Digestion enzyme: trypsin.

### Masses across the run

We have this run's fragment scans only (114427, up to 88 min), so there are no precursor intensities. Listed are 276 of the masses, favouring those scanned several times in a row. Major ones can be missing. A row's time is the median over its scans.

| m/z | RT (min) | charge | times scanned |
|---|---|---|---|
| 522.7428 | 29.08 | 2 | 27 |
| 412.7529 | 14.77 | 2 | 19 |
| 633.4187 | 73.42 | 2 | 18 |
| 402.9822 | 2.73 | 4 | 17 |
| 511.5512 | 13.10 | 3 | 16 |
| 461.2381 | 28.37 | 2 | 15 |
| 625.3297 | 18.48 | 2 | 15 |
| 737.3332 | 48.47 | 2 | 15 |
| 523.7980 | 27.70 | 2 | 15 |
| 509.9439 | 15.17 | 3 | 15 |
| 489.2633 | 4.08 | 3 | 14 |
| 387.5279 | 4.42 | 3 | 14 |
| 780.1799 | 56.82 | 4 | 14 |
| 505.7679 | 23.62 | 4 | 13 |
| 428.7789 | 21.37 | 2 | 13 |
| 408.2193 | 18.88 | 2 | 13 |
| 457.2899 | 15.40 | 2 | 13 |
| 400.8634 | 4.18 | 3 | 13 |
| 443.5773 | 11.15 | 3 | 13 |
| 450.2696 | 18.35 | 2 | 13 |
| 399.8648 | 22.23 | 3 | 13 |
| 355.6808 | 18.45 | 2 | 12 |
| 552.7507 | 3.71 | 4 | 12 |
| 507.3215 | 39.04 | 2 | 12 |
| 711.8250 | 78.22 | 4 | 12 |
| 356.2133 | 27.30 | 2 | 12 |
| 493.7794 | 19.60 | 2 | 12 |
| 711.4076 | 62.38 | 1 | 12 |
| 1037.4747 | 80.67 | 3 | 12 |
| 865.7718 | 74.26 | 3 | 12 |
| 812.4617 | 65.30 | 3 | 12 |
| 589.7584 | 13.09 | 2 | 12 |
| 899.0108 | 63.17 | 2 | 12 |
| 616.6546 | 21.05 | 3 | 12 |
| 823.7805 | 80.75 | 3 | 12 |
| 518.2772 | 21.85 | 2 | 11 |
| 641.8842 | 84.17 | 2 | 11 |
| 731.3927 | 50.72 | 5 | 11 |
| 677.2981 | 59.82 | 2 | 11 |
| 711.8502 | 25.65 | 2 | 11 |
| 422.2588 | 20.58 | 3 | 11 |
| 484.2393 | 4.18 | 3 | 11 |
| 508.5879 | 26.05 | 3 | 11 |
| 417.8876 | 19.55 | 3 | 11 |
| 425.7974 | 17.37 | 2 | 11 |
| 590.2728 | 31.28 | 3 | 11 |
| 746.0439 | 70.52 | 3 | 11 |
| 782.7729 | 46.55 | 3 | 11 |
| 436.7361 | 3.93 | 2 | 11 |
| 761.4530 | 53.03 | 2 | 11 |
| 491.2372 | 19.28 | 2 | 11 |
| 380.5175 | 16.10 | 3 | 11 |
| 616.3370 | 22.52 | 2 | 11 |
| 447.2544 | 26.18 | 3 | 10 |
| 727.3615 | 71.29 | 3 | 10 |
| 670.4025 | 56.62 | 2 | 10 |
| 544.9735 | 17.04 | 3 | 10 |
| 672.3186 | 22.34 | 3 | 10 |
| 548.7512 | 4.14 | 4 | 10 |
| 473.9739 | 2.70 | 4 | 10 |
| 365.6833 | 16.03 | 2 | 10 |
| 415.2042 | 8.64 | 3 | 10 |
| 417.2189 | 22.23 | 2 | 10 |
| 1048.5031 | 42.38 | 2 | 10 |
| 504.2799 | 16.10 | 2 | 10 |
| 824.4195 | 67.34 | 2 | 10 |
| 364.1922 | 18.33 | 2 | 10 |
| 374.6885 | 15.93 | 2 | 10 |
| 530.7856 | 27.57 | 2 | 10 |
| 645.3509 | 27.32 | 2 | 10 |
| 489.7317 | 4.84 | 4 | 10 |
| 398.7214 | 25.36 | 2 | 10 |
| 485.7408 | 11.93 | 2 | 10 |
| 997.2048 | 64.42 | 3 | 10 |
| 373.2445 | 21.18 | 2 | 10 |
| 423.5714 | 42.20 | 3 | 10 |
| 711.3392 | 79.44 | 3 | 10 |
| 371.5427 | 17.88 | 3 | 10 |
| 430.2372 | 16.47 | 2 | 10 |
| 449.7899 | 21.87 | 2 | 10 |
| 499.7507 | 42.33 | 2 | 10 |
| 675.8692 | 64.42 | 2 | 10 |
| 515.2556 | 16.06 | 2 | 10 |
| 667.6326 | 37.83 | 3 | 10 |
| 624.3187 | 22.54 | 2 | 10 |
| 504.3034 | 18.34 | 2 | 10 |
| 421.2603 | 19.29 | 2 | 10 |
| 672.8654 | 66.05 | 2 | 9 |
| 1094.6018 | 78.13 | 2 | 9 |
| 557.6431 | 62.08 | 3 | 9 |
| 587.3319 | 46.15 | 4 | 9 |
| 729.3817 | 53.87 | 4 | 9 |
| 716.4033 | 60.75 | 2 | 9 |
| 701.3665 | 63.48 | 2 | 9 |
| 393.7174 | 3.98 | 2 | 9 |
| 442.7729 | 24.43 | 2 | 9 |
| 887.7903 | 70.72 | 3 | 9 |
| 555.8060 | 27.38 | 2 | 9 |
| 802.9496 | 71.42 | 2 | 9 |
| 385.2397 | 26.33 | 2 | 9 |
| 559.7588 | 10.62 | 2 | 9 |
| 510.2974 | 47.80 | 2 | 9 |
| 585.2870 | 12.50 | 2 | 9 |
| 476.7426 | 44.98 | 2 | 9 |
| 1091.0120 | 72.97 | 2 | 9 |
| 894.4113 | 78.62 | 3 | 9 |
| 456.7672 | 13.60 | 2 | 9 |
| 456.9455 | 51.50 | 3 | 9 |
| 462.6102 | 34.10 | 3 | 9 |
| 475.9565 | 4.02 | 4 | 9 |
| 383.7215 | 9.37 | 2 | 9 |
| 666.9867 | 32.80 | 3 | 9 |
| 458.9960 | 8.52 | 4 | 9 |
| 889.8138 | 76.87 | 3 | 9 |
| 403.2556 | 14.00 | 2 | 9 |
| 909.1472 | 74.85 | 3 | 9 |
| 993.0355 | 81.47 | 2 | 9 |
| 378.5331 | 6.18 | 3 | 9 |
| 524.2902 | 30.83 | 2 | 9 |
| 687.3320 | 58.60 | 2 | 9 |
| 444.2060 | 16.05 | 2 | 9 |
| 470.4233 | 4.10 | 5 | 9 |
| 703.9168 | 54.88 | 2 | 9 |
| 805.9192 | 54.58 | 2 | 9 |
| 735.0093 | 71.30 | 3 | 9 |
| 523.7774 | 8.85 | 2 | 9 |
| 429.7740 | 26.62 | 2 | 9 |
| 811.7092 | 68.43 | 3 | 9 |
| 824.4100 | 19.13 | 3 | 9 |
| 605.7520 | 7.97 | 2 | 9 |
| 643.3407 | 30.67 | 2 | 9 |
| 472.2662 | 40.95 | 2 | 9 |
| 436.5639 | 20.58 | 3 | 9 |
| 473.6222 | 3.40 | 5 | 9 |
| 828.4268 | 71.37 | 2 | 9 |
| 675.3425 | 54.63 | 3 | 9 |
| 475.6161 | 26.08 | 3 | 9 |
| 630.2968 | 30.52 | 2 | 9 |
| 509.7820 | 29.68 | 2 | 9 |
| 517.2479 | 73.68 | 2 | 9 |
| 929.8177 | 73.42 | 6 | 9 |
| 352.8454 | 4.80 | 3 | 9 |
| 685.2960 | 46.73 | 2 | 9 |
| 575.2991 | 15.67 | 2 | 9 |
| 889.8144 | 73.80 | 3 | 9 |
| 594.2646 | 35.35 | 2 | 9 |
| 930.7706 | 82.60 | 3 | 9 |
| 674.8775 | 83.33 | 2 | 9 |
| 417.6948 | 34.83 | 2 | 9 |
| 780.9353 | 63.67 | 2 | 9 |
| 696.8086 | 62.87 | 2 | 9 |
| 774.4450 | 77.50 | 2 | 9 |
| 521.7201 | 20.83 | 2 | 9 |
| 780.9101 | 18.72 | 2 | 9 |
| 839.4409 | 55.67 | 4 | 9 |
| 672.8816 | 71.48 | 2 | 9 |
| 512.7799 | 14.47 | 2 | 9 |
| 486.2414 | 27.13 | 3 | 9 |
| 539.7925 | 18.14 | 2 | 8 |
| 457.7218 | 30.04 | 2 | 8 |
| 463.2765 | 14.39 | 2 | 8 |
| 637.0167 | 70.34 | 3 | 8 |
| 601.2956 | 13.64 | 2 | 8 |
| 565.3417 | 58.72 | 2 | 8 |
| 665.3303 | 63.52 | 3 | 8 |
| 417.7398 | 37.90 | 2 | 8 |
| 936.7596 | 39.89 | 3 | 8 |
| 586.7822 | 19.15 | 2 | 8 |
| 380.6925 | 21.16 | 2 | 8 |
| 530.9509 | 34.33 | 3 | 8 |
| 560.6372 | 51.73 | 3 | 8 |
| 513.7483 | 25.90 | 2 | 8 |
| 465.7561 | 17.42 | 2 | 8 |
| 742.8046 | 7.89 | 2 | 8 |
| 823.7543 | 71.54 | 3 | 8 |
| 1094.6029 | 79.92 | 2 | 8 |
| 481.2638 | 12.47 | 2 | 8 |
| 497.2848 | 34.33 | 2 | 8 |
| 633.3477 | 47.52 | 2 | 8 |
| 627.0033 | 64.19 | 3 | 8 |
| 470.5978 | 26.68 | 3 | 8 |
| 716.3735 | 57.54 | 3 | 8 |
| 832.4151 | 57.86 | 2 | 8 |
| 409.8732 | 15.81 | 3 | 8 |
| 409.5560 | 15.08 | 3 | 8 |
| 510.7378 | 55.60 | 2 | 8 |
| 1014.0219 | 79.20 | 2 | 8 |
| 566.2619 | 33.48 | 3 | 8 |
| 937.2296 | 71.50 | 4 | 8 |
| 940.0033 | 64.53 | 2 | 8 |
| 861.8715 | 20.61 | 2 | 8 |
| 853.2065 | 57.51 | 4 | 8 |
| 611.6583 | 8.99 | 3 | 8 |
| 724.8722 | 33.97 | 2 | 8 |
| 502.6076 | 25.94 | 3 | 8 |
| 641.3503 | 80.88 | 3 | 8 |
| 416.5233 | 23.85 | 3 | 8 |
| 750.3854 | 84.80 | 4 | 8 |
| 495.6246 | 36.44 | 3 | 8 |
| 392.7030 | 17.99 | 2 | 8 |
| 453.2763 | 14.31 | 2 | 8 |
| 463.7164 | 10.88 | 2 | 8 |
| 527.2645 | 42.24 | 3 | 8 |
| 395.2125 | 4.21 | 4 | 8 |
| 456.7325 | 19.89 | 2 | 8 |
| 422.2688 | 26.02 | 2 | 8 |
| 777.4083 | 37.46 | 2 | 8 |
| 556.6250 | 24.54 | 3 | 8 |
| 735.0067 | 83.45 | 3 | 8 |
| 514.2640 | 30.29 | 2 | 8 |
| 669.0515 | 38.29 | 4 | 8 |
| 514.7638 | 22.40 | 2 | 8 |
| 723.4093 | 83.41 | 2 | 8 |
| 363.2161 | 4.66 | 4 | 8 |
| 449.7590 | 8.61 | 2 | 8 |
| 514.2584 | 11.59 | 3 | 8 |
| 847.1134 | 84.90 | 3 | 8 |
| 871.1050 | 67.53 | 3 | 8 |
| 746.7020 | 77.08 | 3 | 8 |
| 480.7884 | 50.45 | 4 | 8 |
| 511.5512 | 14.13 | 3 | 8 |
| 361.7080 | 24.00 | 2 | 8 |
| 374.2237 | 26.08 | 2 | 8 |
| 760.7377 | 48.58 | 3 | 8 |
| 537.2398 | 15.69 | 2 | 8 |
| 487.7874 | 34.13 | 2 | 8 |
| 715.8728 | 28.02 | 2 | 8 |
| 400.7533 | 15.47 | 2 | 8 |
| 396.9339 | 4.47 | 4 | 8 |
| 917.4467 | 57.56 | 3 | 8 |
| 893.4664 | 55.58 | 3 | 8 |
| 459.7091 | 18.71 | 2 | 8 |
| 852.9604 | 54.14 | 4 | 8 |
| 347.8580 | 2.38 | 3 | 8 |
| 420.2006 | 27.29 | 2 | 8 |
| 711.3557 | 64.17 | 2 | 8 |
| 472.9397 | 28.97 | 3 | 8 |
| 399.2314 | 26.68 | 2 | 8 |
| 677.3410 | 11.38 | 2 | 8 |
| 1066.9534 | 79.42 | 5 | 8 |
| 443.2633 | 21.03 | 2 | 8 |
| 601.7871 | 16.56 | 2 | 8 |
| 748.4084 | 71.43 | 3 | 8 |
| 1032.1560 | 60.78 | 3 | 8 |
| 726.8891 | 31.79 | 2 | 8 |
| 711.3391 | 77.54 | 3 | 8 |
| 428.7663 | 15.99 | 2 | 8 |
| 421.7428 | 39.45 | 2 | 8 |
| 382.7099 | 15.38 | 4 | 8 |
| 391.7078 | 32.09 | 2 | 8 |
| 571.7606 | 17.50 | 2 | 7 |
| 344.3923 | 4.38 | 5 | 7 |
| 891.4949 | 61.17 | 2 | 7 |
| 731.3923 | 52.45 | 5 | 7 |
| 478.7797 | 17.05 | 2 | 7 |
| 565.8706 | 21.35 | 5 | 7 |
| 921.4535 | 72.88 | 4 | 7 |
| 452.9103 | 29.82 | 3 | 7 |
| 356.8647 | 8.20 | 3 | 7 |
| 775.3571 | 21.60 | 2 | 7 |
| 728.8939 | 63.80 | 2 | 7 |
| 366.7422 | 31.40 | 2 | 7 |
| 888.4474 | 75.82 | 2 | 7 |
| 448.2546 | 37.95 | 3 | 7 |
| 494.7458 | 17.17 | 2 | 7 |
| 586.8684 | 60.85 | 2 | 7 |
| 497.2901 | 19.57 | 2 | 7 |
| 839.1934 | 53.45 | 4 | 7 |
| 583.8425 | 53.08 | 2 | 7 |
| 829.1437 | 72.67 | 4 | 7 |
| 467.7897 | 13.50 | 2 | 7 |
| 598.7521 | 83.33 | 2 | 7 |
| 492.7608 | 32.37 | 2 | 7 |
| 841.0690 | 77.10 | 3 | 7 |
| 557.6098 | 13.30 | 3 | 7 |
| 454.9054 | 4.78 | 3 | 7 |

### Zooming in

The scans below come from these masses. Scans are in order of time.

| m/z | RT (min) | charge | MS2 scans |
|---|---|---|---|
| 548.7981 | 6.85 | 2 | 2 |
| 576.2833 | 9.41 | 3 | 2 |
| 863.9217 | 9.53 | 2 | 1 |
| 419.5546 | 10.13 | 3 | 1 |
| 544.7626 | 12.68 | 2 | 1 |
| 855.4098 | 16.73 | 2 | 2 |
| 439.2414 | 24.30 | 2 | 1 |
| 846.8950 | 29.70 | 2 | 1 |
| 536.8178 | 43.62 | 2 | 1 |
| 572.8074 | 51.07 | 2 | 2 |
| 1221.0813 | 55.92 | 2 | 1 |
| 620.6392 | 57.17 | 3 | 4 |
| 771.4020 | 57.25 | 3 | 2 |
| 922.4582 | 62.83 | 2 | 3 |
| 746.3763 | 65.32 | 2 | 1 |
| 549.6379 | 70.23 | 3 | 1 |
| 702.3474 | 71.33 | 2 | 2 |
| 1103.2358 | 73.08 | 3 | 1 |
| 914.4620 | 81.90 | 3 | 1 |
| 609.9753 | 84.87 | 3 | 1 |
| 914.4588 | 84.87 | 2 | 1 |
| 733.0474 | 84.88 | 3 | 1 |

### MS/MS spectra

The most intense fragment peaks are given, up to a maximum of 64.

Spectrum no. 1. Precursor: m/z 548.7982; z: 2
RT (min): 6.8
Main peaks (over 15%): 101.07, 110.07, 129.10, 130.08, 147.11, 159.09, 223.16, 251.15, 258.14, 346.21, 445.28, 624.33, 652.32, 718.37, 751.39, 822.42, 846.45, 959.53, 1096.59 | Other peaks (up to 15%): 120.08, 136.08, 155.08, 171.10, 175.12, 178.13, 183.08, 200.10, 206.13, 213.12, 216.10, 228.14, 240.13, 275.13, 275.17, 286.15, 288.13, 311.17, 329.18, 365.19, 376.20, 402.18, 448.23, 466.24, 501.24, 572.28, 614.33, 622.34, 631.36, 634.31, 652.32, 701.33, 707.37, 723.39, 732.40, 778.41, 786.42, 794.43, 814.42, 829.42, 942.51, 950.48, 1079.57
Matched peaks: y1 = 147.11; y2 = 275.17; y3 = 346.21; y4 = 445.28; y5 = 631.36; y7 = 846.45; y8 = 959.53; b2 = 251.15; b3 = 365.19; b4 = 466.24; b5 = 652.32; b6 = 751.39; b6^2+ = 376.20; b7 = 822.42; b8 = 950.48; y2-NH3 = 258.14; y3-NH3 = 329.18; y5-NH3 = 614.33; y7-NH3 = 829.42; y8-NH3 = 942.51; b4-H2O = 448.23; b5-H2O = 634.31; a2 = 223.16; a5 = 624.33; a6 = 723.39; a7 = 794.43; precursor = 1096.59; internal AQ = 200.10; internal NT = 216.10; internal IN = 228.14; internal WV = 286.15; internal TW = 288.13; internal NTW = 402.18; internal NTWV = 501.24; imm(Q) = 101.07; imm(H) = 110.07; imm(W) = 159.09
ID: HINTWVAQK, probability 0.99

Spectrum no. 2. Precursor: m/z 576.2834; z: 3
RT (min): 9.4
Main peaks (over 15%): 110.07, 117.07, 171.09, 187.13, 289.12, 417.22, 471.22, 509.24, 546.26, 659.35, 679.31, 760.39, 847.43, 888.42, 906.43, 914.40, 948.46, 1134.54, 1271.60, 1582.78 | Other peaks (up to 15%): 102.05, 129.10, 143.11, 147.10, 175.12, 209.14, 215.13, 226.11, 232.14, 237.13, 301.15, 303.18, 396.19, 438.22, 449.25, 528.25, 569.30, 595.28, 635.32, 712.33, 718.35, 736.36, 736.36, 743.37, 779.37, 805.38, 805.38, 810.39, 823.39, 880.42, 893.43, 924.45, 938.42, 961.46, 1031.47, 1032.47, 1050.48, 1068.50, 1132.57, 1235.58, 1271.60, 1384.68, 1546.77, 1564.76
Matched peaks: y1 = 175.12; y2 = 232.14; y3 = 303.18; y4 = 417.22; y5 = 546.26; y6 = 659.35; y7 = 760.39; y8 = 847.43; y11 = 1134.54; y12 = 1271.60; y13 = 1384.68; y14^2+ = 743.37; y15 = 1582.78; b8 = 779.37; b9 = 880.42; b11 = 1068.50; y5-H2O = 528.25; y15-H2O = 1564.76; b11-H2O = 1050.48; a2 = 117.07; internal PTLH = 449.25; internal PTLHGE = 635.32; imm(E) = 102.05; imm(H) = 110.07
ID: GSPTLHGETSTLENAGR, probability 0.99

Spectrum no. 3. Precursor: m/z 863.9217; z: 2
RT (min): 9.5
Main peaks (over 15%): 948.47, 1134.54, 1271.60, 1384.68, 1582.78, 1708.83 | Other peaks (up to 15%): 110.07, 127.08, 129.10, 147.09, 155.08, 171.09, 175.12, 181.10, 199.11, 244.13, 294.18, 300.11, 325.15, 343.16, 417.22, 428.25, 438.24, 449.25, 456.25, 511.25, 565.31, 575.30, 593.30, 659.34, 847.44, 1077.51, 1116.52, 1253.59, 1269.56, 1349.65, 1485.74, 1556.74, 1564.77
Same neutral mass as scan 2, at another charge and at about the same time. Recurring here: scan 2's y1, y4, y6, y11, y12, y13 and y15.
Matched peaks: y1 = 175.12; y4 = 417.22; y6 = 659.34; y9 = 948.47; y10 = 1077.51; y11 = 1134.54; y12 = 1271.60; y13 = 1384.68; y14 = 1485.74; y15 = 1582.78; b4 = 343.16; b5 = 456.25; b6 = 593.30; y11-H2O = 1116.52; y12-H2O = 1253.59; y15-H2O = 1564.77; b4-H2O = 325.15; b5-H2O = 438.24; b6-H2O = 575.30; a5 = 428.25; a6 = 565.31; internal PT-H2O = 181.10; internal PT = 199.11; internal PTLH = 449.25; imm(H) = 110.07
ID: GSPTLHGETSTLENAGR, probability 0.99

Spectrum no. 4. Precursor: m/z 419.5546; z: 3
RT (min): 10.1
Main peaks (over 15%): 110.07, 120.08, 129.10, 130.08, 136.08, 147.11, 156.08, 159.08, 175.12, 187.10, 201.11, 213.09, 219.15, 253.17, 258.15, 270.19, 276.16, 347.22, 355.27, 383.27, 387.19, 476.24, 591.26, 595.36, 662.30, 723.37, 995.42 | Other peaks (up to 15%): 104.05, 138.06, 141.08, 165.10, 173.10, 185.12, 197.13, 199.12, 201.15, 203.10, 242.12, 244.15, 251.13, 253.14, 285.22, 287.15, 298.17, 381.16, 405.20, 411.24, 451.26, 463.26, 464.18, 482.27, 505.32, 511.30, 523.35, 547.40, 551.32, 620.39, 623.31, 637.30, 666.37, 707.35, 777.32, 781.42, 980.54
Matched peaks: y2 = 276.16; y3 = 405.20; y3^2+ = 203.10; y4 = 476.24; y5 = 591.26; y6 = 662.30; y7 = 777.32; b2 = 270.19; b3 = 383.27; b5 = 595.36; b7 = 781.42; y2-H2O = 258.15; y3-H2O = 387.19; b2-NH3 = 253.17
ID: LRIPDADAEEK, probability 0.99

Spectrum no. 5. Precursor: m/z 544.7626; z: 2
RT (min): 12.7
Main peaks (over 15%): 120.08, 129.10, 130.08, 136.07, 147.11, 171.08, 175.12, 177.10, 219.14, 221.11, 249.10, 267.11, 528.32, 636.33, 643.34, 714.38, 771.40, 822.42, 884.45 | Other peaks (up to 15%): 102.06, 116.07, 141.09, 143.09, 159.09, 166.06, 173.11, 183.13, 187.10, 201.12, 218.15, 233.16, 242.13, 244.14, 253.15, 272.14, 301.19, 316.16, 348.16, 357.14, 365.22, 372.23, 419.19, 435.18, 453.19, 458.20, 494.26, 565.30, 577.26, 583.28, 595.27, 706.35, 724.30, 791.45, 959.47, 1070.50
Matched peaks: y2 = 218.15; y3 = 365.22; y4 = 494.26; y5 = 565.30; y6 = 636.33; y7 = 822.42; y8 = 959.47; b2 = 267.11; b3 = 453.19; b5 = 595.27; b6 = 724.30; b2-H2O = 249.10; b3-H2O = 435.18; a1 = 102.06; internal AEF = 348.16; internal AAEF = 419.19; internal WAAE = 458.20; imm(F) = 120.08
ID: EHWAAEFAK, probability 0.99

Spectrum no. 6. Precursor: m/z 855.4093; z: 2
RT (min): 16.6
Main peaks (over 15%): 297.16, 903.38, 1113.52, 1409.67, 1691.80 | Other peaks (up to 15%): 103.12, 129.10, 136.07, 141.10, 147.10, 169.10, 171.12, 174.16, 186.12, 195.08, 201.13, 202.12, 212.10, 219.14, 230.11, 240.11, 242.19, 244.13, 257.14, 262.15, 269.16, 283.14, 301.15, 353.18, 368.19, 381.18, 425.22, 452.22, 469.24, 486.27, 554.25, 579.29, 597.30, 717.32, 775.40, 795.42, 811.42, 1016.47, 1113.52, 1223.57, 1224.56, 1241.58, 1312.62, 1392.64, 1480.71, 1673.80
Matched peaks: y3 = 425.22; y4 = 554.25; y5 = 717.32; y7 = 903.38; y8 = 1016.47; y9 = 1113.52; y10 = 1241.58; y11 = 1312.62; y12 = 1409.67; y13 = 1480.71; b2 = 230.11; b3 = 301.15; b5 = 469.24; b6 = 597.30; y10-H2O = 1223.57; y10-NH3 = 1224.56; y12-NH3 = 1392.64; b2-H2O = 212.10; b3-H2O = 283.14; b4-NH3 = 381.18; b5-NH3 = 452.22; b6-H2O = 579.29; a2 = 202.12; internal PAQ = 297.16; internal APAQ = 368.19
ID: QTAPAQPIGEYEYSR, probability 0.99

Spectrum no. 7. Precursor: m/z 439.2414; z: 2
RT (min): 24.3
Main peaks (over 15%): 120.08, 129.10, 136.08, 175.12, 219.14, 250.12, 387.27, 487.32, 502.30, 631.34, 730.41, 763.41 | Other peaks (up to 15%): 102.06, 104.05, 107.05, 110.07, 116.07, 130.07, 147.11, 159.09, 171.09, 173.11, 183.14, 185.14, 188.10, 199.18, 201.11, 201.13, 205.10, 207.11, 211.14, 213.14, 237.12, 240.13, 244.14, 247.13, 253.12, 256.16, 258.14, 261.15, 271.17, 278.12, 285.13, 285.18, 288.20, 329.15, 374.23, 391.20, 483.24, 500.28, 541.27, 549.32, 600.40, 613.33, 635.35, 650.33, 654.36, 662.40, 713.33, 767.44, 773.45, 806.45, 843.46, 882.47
Matched peaks: y1 = 175.12; y2 = 288.20; y3 = 387.27; y4 = 502.30; y5 = 631.34; y6 = 730.41; y5-H2O = 613.33; imm(F) = 120.08
ID: FVEDVLR, probability 0.99
Probable co-eluting peptide: LGNFDLIHQEK/3 at m/z 438.57, with y4 = 541.27; y5 = 654.36; y6 = 767.44; y7 = 882.47

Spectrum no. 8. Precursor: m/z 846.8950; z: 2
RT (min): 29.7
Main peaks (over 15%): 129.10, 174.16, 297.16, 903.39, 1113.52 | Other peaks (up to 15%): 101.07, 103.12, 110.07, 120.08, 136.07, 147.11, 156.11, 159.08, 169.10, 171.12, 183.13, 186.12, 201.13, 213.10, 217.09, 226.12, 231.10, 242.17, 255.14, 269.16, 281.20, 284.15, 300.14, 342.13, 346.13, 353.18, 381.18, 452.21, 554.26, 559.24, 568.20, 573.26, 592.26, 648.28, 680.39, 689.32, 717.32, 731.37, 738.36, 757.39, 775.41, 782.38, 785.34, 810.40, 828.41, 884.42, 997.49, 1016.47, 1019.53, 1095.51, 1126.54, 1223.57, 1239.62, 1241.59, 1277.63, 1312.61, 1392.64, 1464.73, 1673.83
Against scan 6, this peptide measures about 17.03 Da lighter. The peaks in common include scan 6's y4, y5, y7, y8, y9, y10 and y11. Shifted by that mass: that scan's b5 to 452.21.
Matched peaks: y4 = 554.26; y5 = 717.32; y7 = 903.39; y8 = 1016.47; y9 = 1113.52; y10 = 1241.59; y11 = 1312.61; b4 = 381.18; b5 = 452.21; y9-H2O = 1095.51; y10-H2O = 1223.57; y12-NH3 = 1392.64; y14-H2O^2+ = 782.38; a4 = 353.18; internal PAQ = 297.16; imm(Q) = 101.07; imm(Y) = 136.07
ID: (pyro)-QTAPAQPIGEYEYSR, probability 0.99

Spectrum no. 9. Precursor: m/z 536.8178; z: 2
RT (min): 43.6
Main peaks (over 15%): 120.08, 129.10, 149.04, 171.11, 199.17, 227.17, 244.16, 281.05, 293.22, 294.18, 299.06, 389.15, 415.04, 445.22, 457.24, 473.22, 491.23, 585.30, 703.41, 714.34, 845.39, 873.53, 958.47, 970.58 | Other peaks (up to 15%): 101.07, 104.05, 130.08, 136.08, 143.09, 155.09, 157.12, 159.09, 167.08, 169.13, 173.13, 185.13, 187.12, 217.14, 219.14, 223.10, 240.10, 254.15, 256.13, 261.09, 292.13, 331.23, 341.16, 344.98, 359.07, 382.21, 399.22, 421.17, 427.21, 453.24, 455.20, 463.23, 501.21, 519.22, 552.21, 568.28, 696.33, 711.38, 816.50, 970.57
Matched peaks: y3 = 331.23; y6 = 703.41; y7 = 816.50; y8 = 873.53; y9 = 970.58; b3 = 256.13; y1-NH3 = 130.08; a2 = 171.11; imm(M) = 104.05
ID: TPGLMQLAIK with an M+1 precursor, probability 0.80

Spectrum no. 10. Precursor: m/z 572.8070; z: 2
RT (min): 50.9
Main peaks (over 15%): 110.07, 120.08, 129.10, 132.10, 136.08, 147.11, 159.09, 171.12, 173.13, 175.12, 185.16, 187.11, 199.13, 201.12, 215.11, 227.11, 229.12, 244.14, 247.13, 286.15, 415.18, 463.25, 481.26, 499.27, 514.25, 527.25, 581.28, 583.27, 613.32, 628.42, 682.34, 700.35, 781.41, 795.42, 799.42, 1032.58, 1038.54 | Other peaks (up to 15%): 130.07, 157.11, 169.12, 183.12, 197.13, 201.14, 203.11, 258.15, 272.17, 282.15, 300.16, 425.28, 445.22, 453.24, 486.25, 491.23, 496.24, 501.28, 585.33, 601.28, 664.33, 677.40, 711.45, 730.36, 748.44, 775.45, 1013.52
Matched peaks: y1 = 132.10; y2 = 247.13; b2 = 197.13; b5 = 514.25; b6 = 613.32; b7 = 700.35; b8 = 799.42; b10 = 1013.52; y2-H2O = 229.12; b5-H2O = 496.24; b7-H2O = 682.34; b8-H2O = 781.41; a5 = 486.25; a6 = 585.33; internal PTT-H2O = 282.15; internal PTT = 300.16; internal PTTD = 415.18; internal PTTDVS = 601.28
ID: VPTTDVSVVDL, probability 0.99

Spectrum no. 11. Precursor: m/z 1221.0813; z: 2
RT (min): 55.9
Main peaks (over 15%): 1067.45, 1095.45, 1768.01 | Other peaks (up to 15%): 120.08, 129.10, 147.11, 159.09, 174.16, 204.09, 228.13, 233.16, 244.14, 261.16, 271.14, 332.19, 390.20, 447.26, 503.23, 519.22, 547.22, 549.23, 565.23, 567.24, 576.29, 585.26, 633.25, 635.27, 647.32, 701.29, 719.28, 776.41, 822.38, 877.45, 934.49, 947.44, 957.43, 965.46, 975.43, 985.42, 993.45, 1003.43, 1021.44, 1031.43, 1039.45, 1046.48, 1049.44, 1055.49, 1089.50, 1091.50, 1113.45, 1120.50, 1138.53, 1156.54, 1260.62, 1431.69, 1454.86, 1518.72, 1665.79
Matched peaks: y1 = 147.11; y4 = 447.26; y7 = 776.41; y8 = 877.45; y9 = 934.49; y11 = 1260.62; y13 = 1431.69; y14 = 1518.72; y15 = 1665.79; b2 = 261.16; b3 = 390.20; b4 = 576.29; b5 = 647.32; y1-H2O = 129.10; y20-NH3^2+ = 1138.53; a2 = 233.16; imm(F) = 120.08; imm(W) = 159.09
ID: FIEWAQFSGNYYGTTVESVNK with an M+1 precursor, probability 0.90

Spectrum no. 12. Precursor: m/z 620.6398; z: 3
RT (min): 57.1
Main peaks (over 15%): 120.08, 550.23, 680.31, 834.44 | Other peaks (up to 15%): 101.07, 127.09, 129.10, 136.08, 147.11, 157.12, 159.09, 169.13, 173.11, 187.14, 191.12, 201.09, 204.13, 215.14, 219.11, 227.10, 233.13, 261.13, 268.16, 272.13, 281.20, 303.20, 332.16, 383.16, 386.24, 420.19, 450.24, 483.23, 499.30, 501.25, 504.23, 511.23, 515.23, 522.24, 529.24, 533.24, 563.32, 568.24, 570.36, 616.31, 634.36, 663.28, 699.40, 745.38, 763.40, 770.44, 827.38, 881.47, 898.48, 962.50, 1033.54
Matched peaks: y1 = 147.11; y2 = 204.13; y3 = 303.20; y4 = 450.24; y5 = 563.32; y6 = 634.36; y7 = 763.40; y8 = 834.44; y9 = 962.50; y10 = 1033.54; b2 = 261.13; b3 = 332.16; b5 = 533.24; b6 = 680.31; b7 = 827.38; y4-CH4SO = 386.24; y6-CH4SO = 570.36; y7-CH4SO = 699.40; y8-CH4SO = 770.44; b3-CH4SO = 268.16; b5-H2O = 515.23; b6-CH4SO = 616.31; b6-NH3 = 663.28; a2 = 233.13; internal ASNF = 420.19; imm(Q) = 101.07; imm(F) = 120.08
ID: M(ox)LASNFFAQAEALM(ox)VGK, probability 0.99

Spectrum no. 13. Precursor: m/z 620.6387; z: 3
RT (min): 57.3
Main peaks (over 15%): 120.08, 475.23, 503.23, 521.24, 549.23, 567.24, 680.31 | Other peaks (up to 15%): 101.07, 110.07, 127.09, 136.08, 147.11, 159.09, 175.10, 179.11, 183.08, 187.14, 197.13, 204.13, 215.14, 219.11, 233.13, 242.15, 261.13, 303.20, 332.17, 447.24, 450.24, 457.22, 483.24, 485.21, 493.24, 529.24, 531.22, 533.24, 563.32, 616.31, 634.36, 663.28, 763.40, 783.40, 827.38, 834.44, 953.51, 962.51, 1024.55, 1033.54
Same precursor as scan 12 and at about the same time. The peaks in common include that scan's y3, y4, y5, y6, y7, y8, y9 and y10.
Matched peaks: y1 = 147.11; y2 = 204.13; y3 = 303.20; y4 = 450.24; y5 = 563.32; y6 = 634.36; y7 = 763.40; y8 = 834.44; y9 = 962.51; y10 = 1033.54; b2 = 261.13; b3 = 332.17; b5 = 533.24; b6 = 680.31; b7 = 827.38; b2-CH4SO = 197.13; b6-CH4SO = 616.31; b6-NH3 = 663.28; a2 = 233.13; imm(Q) = 101.07; imm(F) = 120.08
ID: M(ox)LASNFFAQAEALM(ox)VGK, probability 0.99

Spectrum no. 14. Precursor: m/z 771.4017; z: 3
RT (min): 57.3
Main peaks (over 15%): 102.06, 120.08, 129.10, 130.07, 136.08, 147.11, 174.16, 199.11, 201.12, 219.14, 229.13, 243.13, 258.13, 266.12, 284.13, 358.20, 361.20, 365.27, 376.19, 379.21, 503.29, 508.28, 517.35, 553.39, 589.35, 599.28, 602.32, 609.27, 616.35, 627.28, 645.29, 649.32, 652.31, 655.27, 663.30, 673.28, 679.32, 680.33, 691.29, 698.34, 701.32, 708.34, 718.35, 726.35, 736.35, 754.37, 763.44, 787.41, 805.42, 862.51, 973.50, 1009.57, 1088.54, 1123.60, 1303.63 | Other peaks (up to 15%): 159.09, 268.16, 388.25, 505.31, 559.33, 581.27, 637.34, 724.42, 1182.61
Matched peaks: y3 = 388.25; y4 = 503.29; y6 = 763.44; y7 = 862.51; y8 = 1009.57; y9 = 1123.60; b2 = 266.12; b3 = 379.21; b5 = 589.35; b7 = 805.42; b9 = 973.50; b10 = 1088.54; b12 = 1303.63; b12^2+ = 652.31; b3-H2O = 361.20; b7-H2O = 787.41; internal FLD = 376.19; imm(E) = 102.06; imm(F) = 120.08
ID: HQIPLESPADTNFVFLDLQK, probability 0.99

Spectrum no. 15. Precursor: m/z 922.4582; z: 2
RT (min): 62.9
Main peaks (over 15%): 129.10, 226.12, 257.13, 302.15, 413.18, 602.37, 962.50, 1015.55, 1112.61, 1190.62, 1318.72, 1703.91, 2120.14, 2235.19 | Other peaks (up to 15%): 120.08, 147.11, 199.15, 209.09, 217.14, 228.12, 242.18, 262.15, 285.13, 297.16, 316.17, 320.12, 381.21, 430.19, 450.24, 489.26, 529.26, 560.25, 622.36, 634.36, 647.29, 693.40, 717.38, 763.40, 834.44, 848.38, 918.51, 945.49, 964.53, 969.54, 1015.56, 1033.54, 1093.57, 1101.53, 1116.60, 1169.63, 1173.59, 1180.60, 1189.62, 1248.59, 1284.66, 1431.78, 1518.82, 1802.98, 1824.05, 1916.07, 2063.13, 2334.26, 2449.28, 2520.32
Against scan 13, this peptide measures about 15.99 Da lighter. The peaks in common include scan 13's y4, y6, y7, y8, y9 and y10. Moved by the same mass: scan 13's b3 to 316.17.
Matched peaks: y4 = 450.24; y6 = 634.36; y7 = 763.40; y8 = 834.44; y9 = 962.50; y10 = 1033.54; y11 = 1180.60; b3 = 316.17; y1-H2O = 129.10; y10-CH4SO = 969.54; y11-CH4SO = 1116.60; a2 = 217.14; imm(F) = 120.08
ID: MLASNFFAQAEALM(ox)VGK, probability 0.90

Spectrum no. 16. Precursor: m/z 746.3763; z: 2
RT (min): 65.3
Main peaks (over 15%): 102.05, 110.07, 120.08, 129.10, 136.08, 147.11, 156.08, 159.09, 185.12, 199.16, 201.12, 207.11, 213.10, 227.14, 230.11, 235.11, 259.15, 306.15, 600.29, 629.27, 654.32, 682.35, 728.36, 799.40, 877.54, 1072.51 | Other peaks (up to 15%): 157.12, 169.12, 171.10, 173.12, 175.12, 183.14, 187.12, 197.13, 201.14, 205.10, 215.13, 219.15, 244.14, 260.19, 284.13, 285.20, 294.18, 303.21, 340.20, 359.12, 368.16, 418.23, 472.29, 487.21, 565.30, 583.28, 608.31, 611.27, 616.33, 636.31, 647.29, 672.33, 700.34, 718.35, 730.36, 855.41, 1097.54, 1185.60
Matched peaks: y1 = 147.11; y3 = 303.21; y4 = 418.23; y5 = 565.30; y6 = 728.36; y7 = 799.40; y9 = 1072.51; y10 = 1185.60; b2 = 235.11; b3 = 306.15; a2 = 207.11; imm(F) = 120.08; imm(Y) = 136.08
ID: SFALSWAYFDGVK with an M+1 precursor, probability 0.90

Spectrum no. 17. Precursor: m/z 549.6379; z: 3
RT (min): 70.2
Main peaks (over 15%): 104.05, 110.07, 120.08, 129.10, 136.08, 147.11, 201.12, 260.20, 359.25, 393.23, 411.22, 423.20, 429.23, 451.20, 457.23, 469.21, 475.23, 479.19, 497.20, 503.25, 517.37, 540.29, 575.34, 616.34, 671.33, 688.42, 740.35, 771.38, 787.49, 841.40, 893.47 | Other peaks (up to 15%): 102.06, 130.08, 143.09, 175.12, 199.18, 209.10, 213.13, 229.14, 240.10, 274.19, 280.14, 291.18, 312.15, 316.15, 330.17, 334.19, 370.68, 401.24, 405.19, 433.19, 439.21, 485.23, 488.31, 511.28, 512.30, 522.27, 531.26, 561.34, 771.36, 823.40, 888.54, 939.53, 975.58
Matched peaks: y1 = 147.11; y2 = 260.20; y4 = 488.31; y5 = 575.34; y6 = 688.42; y7 = 787.49; y8 = 888.54; y9 = 975.58; b2 = 209.10; b3 = 280.14; b4 = 393.23; b5 = 540.29; b6 = 671.33; y1-H2O = 129.10; b7-H2O = 740.35; b7-H2O^2+ = 370.68; b8-H2O = 841.40; internal TV = 201.12; internal LSE-H2O = 312.15; internal SEV = 316.15; internal LSE = 330.17; internal STVL = 401.24; imm(E) = 102.06; imm(M) = 104.05; imm(H) = 110.07; imm(F) = 120.08
ID: HAALFMSTVLSEVLK with an M+1 precursor, probability 0.99

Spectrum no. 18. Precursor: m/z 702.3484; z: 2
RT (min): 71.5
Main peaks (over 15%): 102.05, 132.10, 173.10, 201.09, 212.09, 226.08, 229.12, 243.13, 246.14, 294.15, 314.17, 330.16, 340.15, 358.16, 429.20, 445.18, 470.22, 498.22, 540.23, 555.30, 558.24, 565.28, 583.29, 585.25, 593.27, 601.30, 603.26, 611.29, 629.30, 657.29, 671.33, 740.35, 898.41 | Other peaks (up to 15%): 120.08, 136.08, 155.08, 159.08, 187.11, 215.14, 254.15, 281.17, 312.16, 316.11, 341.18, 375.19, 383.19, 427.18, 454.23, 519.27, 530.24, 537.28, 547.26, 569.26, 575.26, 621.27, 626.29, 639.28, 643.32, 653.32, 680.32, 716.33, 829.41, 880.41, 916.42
Matched peaks: y1 = 132.10; y3 = 375.19; b3 = 314.17; b4 = 429.20; b5 = 558.24; b6 = 671.33; b9 = 916.42; y2-NH3 = 229.12; y3-NH3 = 358.16; b5-H2O = 540.23; b6-H2O = 653.32; b7-H2O = 740.35; b9-H2O = 898.41; a5 = 530.24; a6 = 643.32; internal EIS-H2O = 312.16; internal EIS = 330.16; imm(E) = 102.05
ID: AELDEISASLENL, probability 0.99

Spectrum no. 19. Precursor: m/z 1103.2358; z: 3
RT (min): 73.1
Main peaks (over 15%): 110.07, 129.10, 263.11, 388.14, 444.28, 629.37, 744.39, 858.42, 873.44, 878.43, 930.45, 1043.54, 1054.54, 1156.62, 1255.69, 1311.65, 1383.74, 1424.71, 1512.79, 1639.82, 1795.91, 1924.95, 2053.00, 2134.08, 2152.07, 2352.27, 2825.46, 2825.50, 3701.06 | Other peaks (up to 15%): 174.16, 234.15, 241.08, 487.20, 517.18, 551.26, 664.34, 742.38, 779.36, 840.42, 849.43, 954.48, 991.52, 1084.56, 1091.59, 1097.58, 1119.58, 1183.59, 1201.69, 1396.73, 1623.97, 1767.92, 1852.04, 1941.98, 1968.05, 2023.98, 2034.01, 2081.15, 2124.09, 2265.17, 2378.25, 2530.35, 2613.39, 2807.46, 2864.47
Matched peaks: y2 = 234.15; y4 = 444.28; y6 = 629.37; y7 = 744.39; y8 = 873.44; y9 = 930.45; y10 = 1043.54; y11 = 1156.62; y12 = 1255.69; y13 = 1383.74; y14 = 1512.79; b3 = 388.14; b4 = 487.20; b7 = 858.42; b9 = 1054.54; b10 = 1183.59; b11 = 1311.65; b12 = 1424.71; b14 = 1639.82; b16 = 1795.91; b17 = 1924.95; b18 = 2053.00; b19 = 2152.07; b20 = 2265.17; b21 = 2378.25; b26 = 2864.47; b2-H2O = 241.08; b7-H2O = 840.42; b17-NH3^2+ = 954.48; b19-H2O = 2134.08; a12 = 1396.73; a16 = 1767.92; a19 = 2124.09; precursor-NH3^3+ = 1097.58
ID: (ac)-SEEVKKDPVEQISQGVEQVILGEDGQPLSK, probability 0.99

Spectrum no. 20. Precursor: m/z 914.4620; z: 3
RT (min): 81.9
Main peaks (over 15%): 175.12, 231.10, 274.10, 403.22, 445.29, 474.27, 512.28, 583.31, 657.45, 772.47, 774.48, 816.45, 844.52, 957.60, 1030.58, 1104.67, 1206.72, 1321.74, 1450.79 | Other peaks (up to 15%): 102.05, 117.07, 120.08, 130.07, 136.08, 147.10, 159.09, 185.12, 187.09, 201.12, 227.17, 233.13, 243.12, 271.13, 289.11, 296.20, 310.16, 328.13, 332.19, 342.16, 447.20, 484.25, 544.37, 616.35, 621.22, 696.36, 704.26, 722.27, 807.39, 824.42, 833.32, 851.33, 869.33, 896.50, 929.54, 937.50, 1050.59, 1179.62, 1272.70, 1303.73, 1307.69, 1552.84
Matched peaks: y6 = 696.36; y7 = 824.42; y8 = 937.50; y9 = 1050.59; y10 = 1179.62; y11 = 1307.69; b2 = 231.10; y7-NH3 = 807.39; imm(E) = 102.05; imm(Y) = 136.08; imm(W) = 159.09
ID: TESEETLTWNQIQELIQSGELYK with an M+2 precursor, probability 0.80; TESEETLTWN(deam)QIQELIQSGELYK with an M+1 precursor, probability 0.05

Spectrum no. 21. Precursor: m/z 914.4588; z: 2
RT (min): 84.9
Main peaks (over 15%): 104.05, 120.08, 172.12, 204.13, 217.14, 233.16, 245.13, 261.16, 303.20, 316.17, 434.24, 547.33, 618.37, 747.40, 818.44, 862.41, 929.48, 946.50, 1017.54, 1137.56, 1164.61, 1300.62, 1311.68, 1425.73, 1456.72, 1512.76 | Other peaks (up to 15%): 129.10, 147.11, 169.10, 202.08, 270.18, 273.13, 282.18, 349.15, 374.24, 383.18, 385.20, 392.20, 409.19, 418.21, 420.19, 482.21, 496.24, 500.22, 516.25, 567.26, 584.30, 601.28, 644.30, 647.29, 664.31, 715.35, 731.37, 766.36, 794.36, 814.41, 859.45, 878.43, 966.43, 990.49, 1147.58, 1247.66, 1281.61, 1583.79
Against scan 15, the neutral mass is about 16.00 Da lighter. The peaks in common include scan 15's b3. Moved by the same mass: scan 15's y4 to 434.24, y6 to 618.37, y7 to 747.40, y8 to 818.44, y9 to 946.50.
Matched peaks: y1 = 147.11; y2 = 204.13; y3 = 303.20; y4 = 434.24; y5 = 547.33; y6 = 618.37; y7 = 747.40; y8 = 818.44; y9 = 946.50; y10 = 1017.54; y11 = 1164.61; y12 = 1311.68; y13 = 1425.73; y14 = 1512.76; y15 = 1583.79; b2 = 245.13; b3 = 316.17; b6 = 664.31; b12 = 1281.61; y1-H2O = 129.10; y9-NH3 = 929.48; y11-NH3 = 1147.58; b4-H2O = 385.20; b5-NH3 = 500.22; b6-NH3 = 647.29; b7-NH3 = 794.36; a2 = 217.14; internal SN = 202.08; internal SNF = 349.15; internal NFF = 409.19; internal FAQA = 418.21; internal ASNF = 420.19; imm(M) = 104.05; imm(F) = 120.08
ID: MLASNFFAQAEALMVGK, probability 0.99

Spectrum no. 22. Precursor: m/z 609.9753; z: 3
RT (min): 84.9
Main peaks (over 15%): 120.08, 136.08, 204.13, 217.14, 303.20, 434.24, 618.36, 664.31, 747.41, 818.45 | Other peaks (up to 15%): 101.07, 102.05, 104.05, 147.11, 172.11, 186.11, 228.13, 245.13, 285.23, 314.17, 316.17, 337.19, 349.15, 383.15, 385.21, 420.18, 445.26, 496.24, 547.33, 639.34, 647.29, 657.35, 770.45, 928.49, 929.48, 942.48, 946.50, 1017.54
Same neutral mass as scan 21, at another charge and at about the same time. The peaks in common include scan 21's y3, y4, y5, y6, y7, y8, y9 and y10.
Matched peaks: y1 = 147.11; y2 = 204.13; y3 = 303.20; y4 = 434.24; y5 = 547.33; y6 = 618.36; y7 = 747.41; y8 = 818.45; y9 = 946.50; y10 = 1017.54; b2 = 245.13; b3 = 316.17; b6 = 664.31; y9-H2O = 928.49; y9-NH3 = 929.48; b6-NH3 = 647.29; a2 = 217.14; internal EAL = 314.17; internal SNF = 349.15; internal AEAL = 385.21; internal ASNF = 420.18; imm(Q) = 101.07; imm(M) = 104.05; imm(F) = 120.08
ID: MLASNFFAQAEALMVGK, probability 0.99

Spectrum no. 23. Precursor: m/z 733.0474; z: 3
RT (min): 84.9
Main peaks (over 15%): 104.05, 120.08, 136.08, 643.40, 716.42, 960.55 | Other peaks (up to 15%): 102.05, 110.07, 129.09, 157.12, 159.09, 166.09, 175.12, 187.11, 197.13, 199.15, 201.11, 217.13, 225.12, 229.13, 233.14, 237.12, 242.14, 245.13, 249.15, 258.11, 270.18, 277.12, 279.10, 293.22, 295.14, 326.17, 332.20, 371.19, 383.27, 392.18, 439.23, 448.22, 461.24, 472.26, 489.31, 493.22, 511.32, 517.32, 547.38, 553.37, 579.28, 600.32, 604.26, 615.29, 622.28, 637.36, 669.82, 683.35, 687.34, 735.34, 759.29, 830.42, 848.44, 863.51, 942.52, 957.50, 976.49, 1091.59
Matched peaks: y4 = 489.31; y6 = 716.42; y7 = 863.51; y8 = 960.55; y9 = 1091.59; b5 = 622.28; b7 = 848.44; b8 = 976.49; y8-H2O = 942.52; y8-NH3^2+ = 472.26; b2-H2O = 225.12; b3-H2O = 326.17; b5-H2O = 604.26; b7-H2O = 830.42; a1 = 102.05; internal PF-CO = 217.13; internal PF = 245.13; internal QE = 258.11; internal LQE = 371.19; internal YDL = 392.18; internal PFLNQ = 600.32; imm(M) = 104.05; imm(F) = 120.08; imm(Y) = 136.08
ID: ELTYDLLQEMPFLNQTIK with an M+1 precursor, probability 0.90

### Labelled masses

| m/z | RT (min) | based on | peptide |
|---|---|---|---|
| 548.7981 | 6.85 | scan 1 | HINTWVAQK |
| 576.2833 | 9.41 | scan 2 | GSPTLHGETSTLENAGR |
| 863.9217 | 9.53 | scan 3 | GSPTLHGETSTLENAGR |
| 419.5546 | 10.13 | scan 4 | LRIPDADAEEK |
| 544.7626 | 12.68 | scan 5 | EHWAAEFAK |
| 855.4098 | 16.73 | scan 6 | QTAPAQPIGEYEYSR |
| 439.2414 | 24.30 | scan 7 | FVEDVLR |
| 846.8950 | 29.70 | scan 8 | (pyro)-QTAPAQPIGEYEYSR |
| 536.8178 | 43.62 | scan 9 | TPGLMQLAIK with an M+1 precursor (uncertain) |
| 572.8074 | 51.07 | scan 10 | VPTTDVSVVDL |
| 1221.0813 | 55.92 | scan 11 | FIEWAQFSGNYYGTTVESVNK with an M+1 precursor |
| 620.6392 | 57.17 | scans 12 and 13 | M(ox)LASNFFAQAEALM(ox)VGK |
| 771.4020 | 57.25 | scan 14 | HQIPLESPADTNFVFLDLQK |
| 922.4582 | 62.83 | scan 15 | MLASNFFAQAEALM(ox)VGK |
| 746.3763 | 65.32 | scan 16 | SFALSWAYFDGVK with an M+1 precursor |
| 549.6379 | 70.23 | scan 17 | HAALFMSTVLSEVLK with an M+1 precursor |
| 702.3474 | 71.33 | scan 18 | AELDEISASLENL |
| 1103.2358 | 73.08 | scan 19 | (ac)-SEEVKKDPVEQISQGVEQVILGEDGQPLSK |
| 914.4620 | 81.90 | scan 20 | TESEETLTWNQIQELIQSGELYK with an M+2 precursor (uncertain) |
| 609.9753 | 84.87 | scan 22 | MLASNFFAQAEALMVGK |
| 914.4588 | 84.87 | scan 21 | MLASNFFAQAEALMVGK |
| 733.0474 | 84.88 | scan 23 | ELTYDLLQEMPFLNQTIK with an M+1 precursor |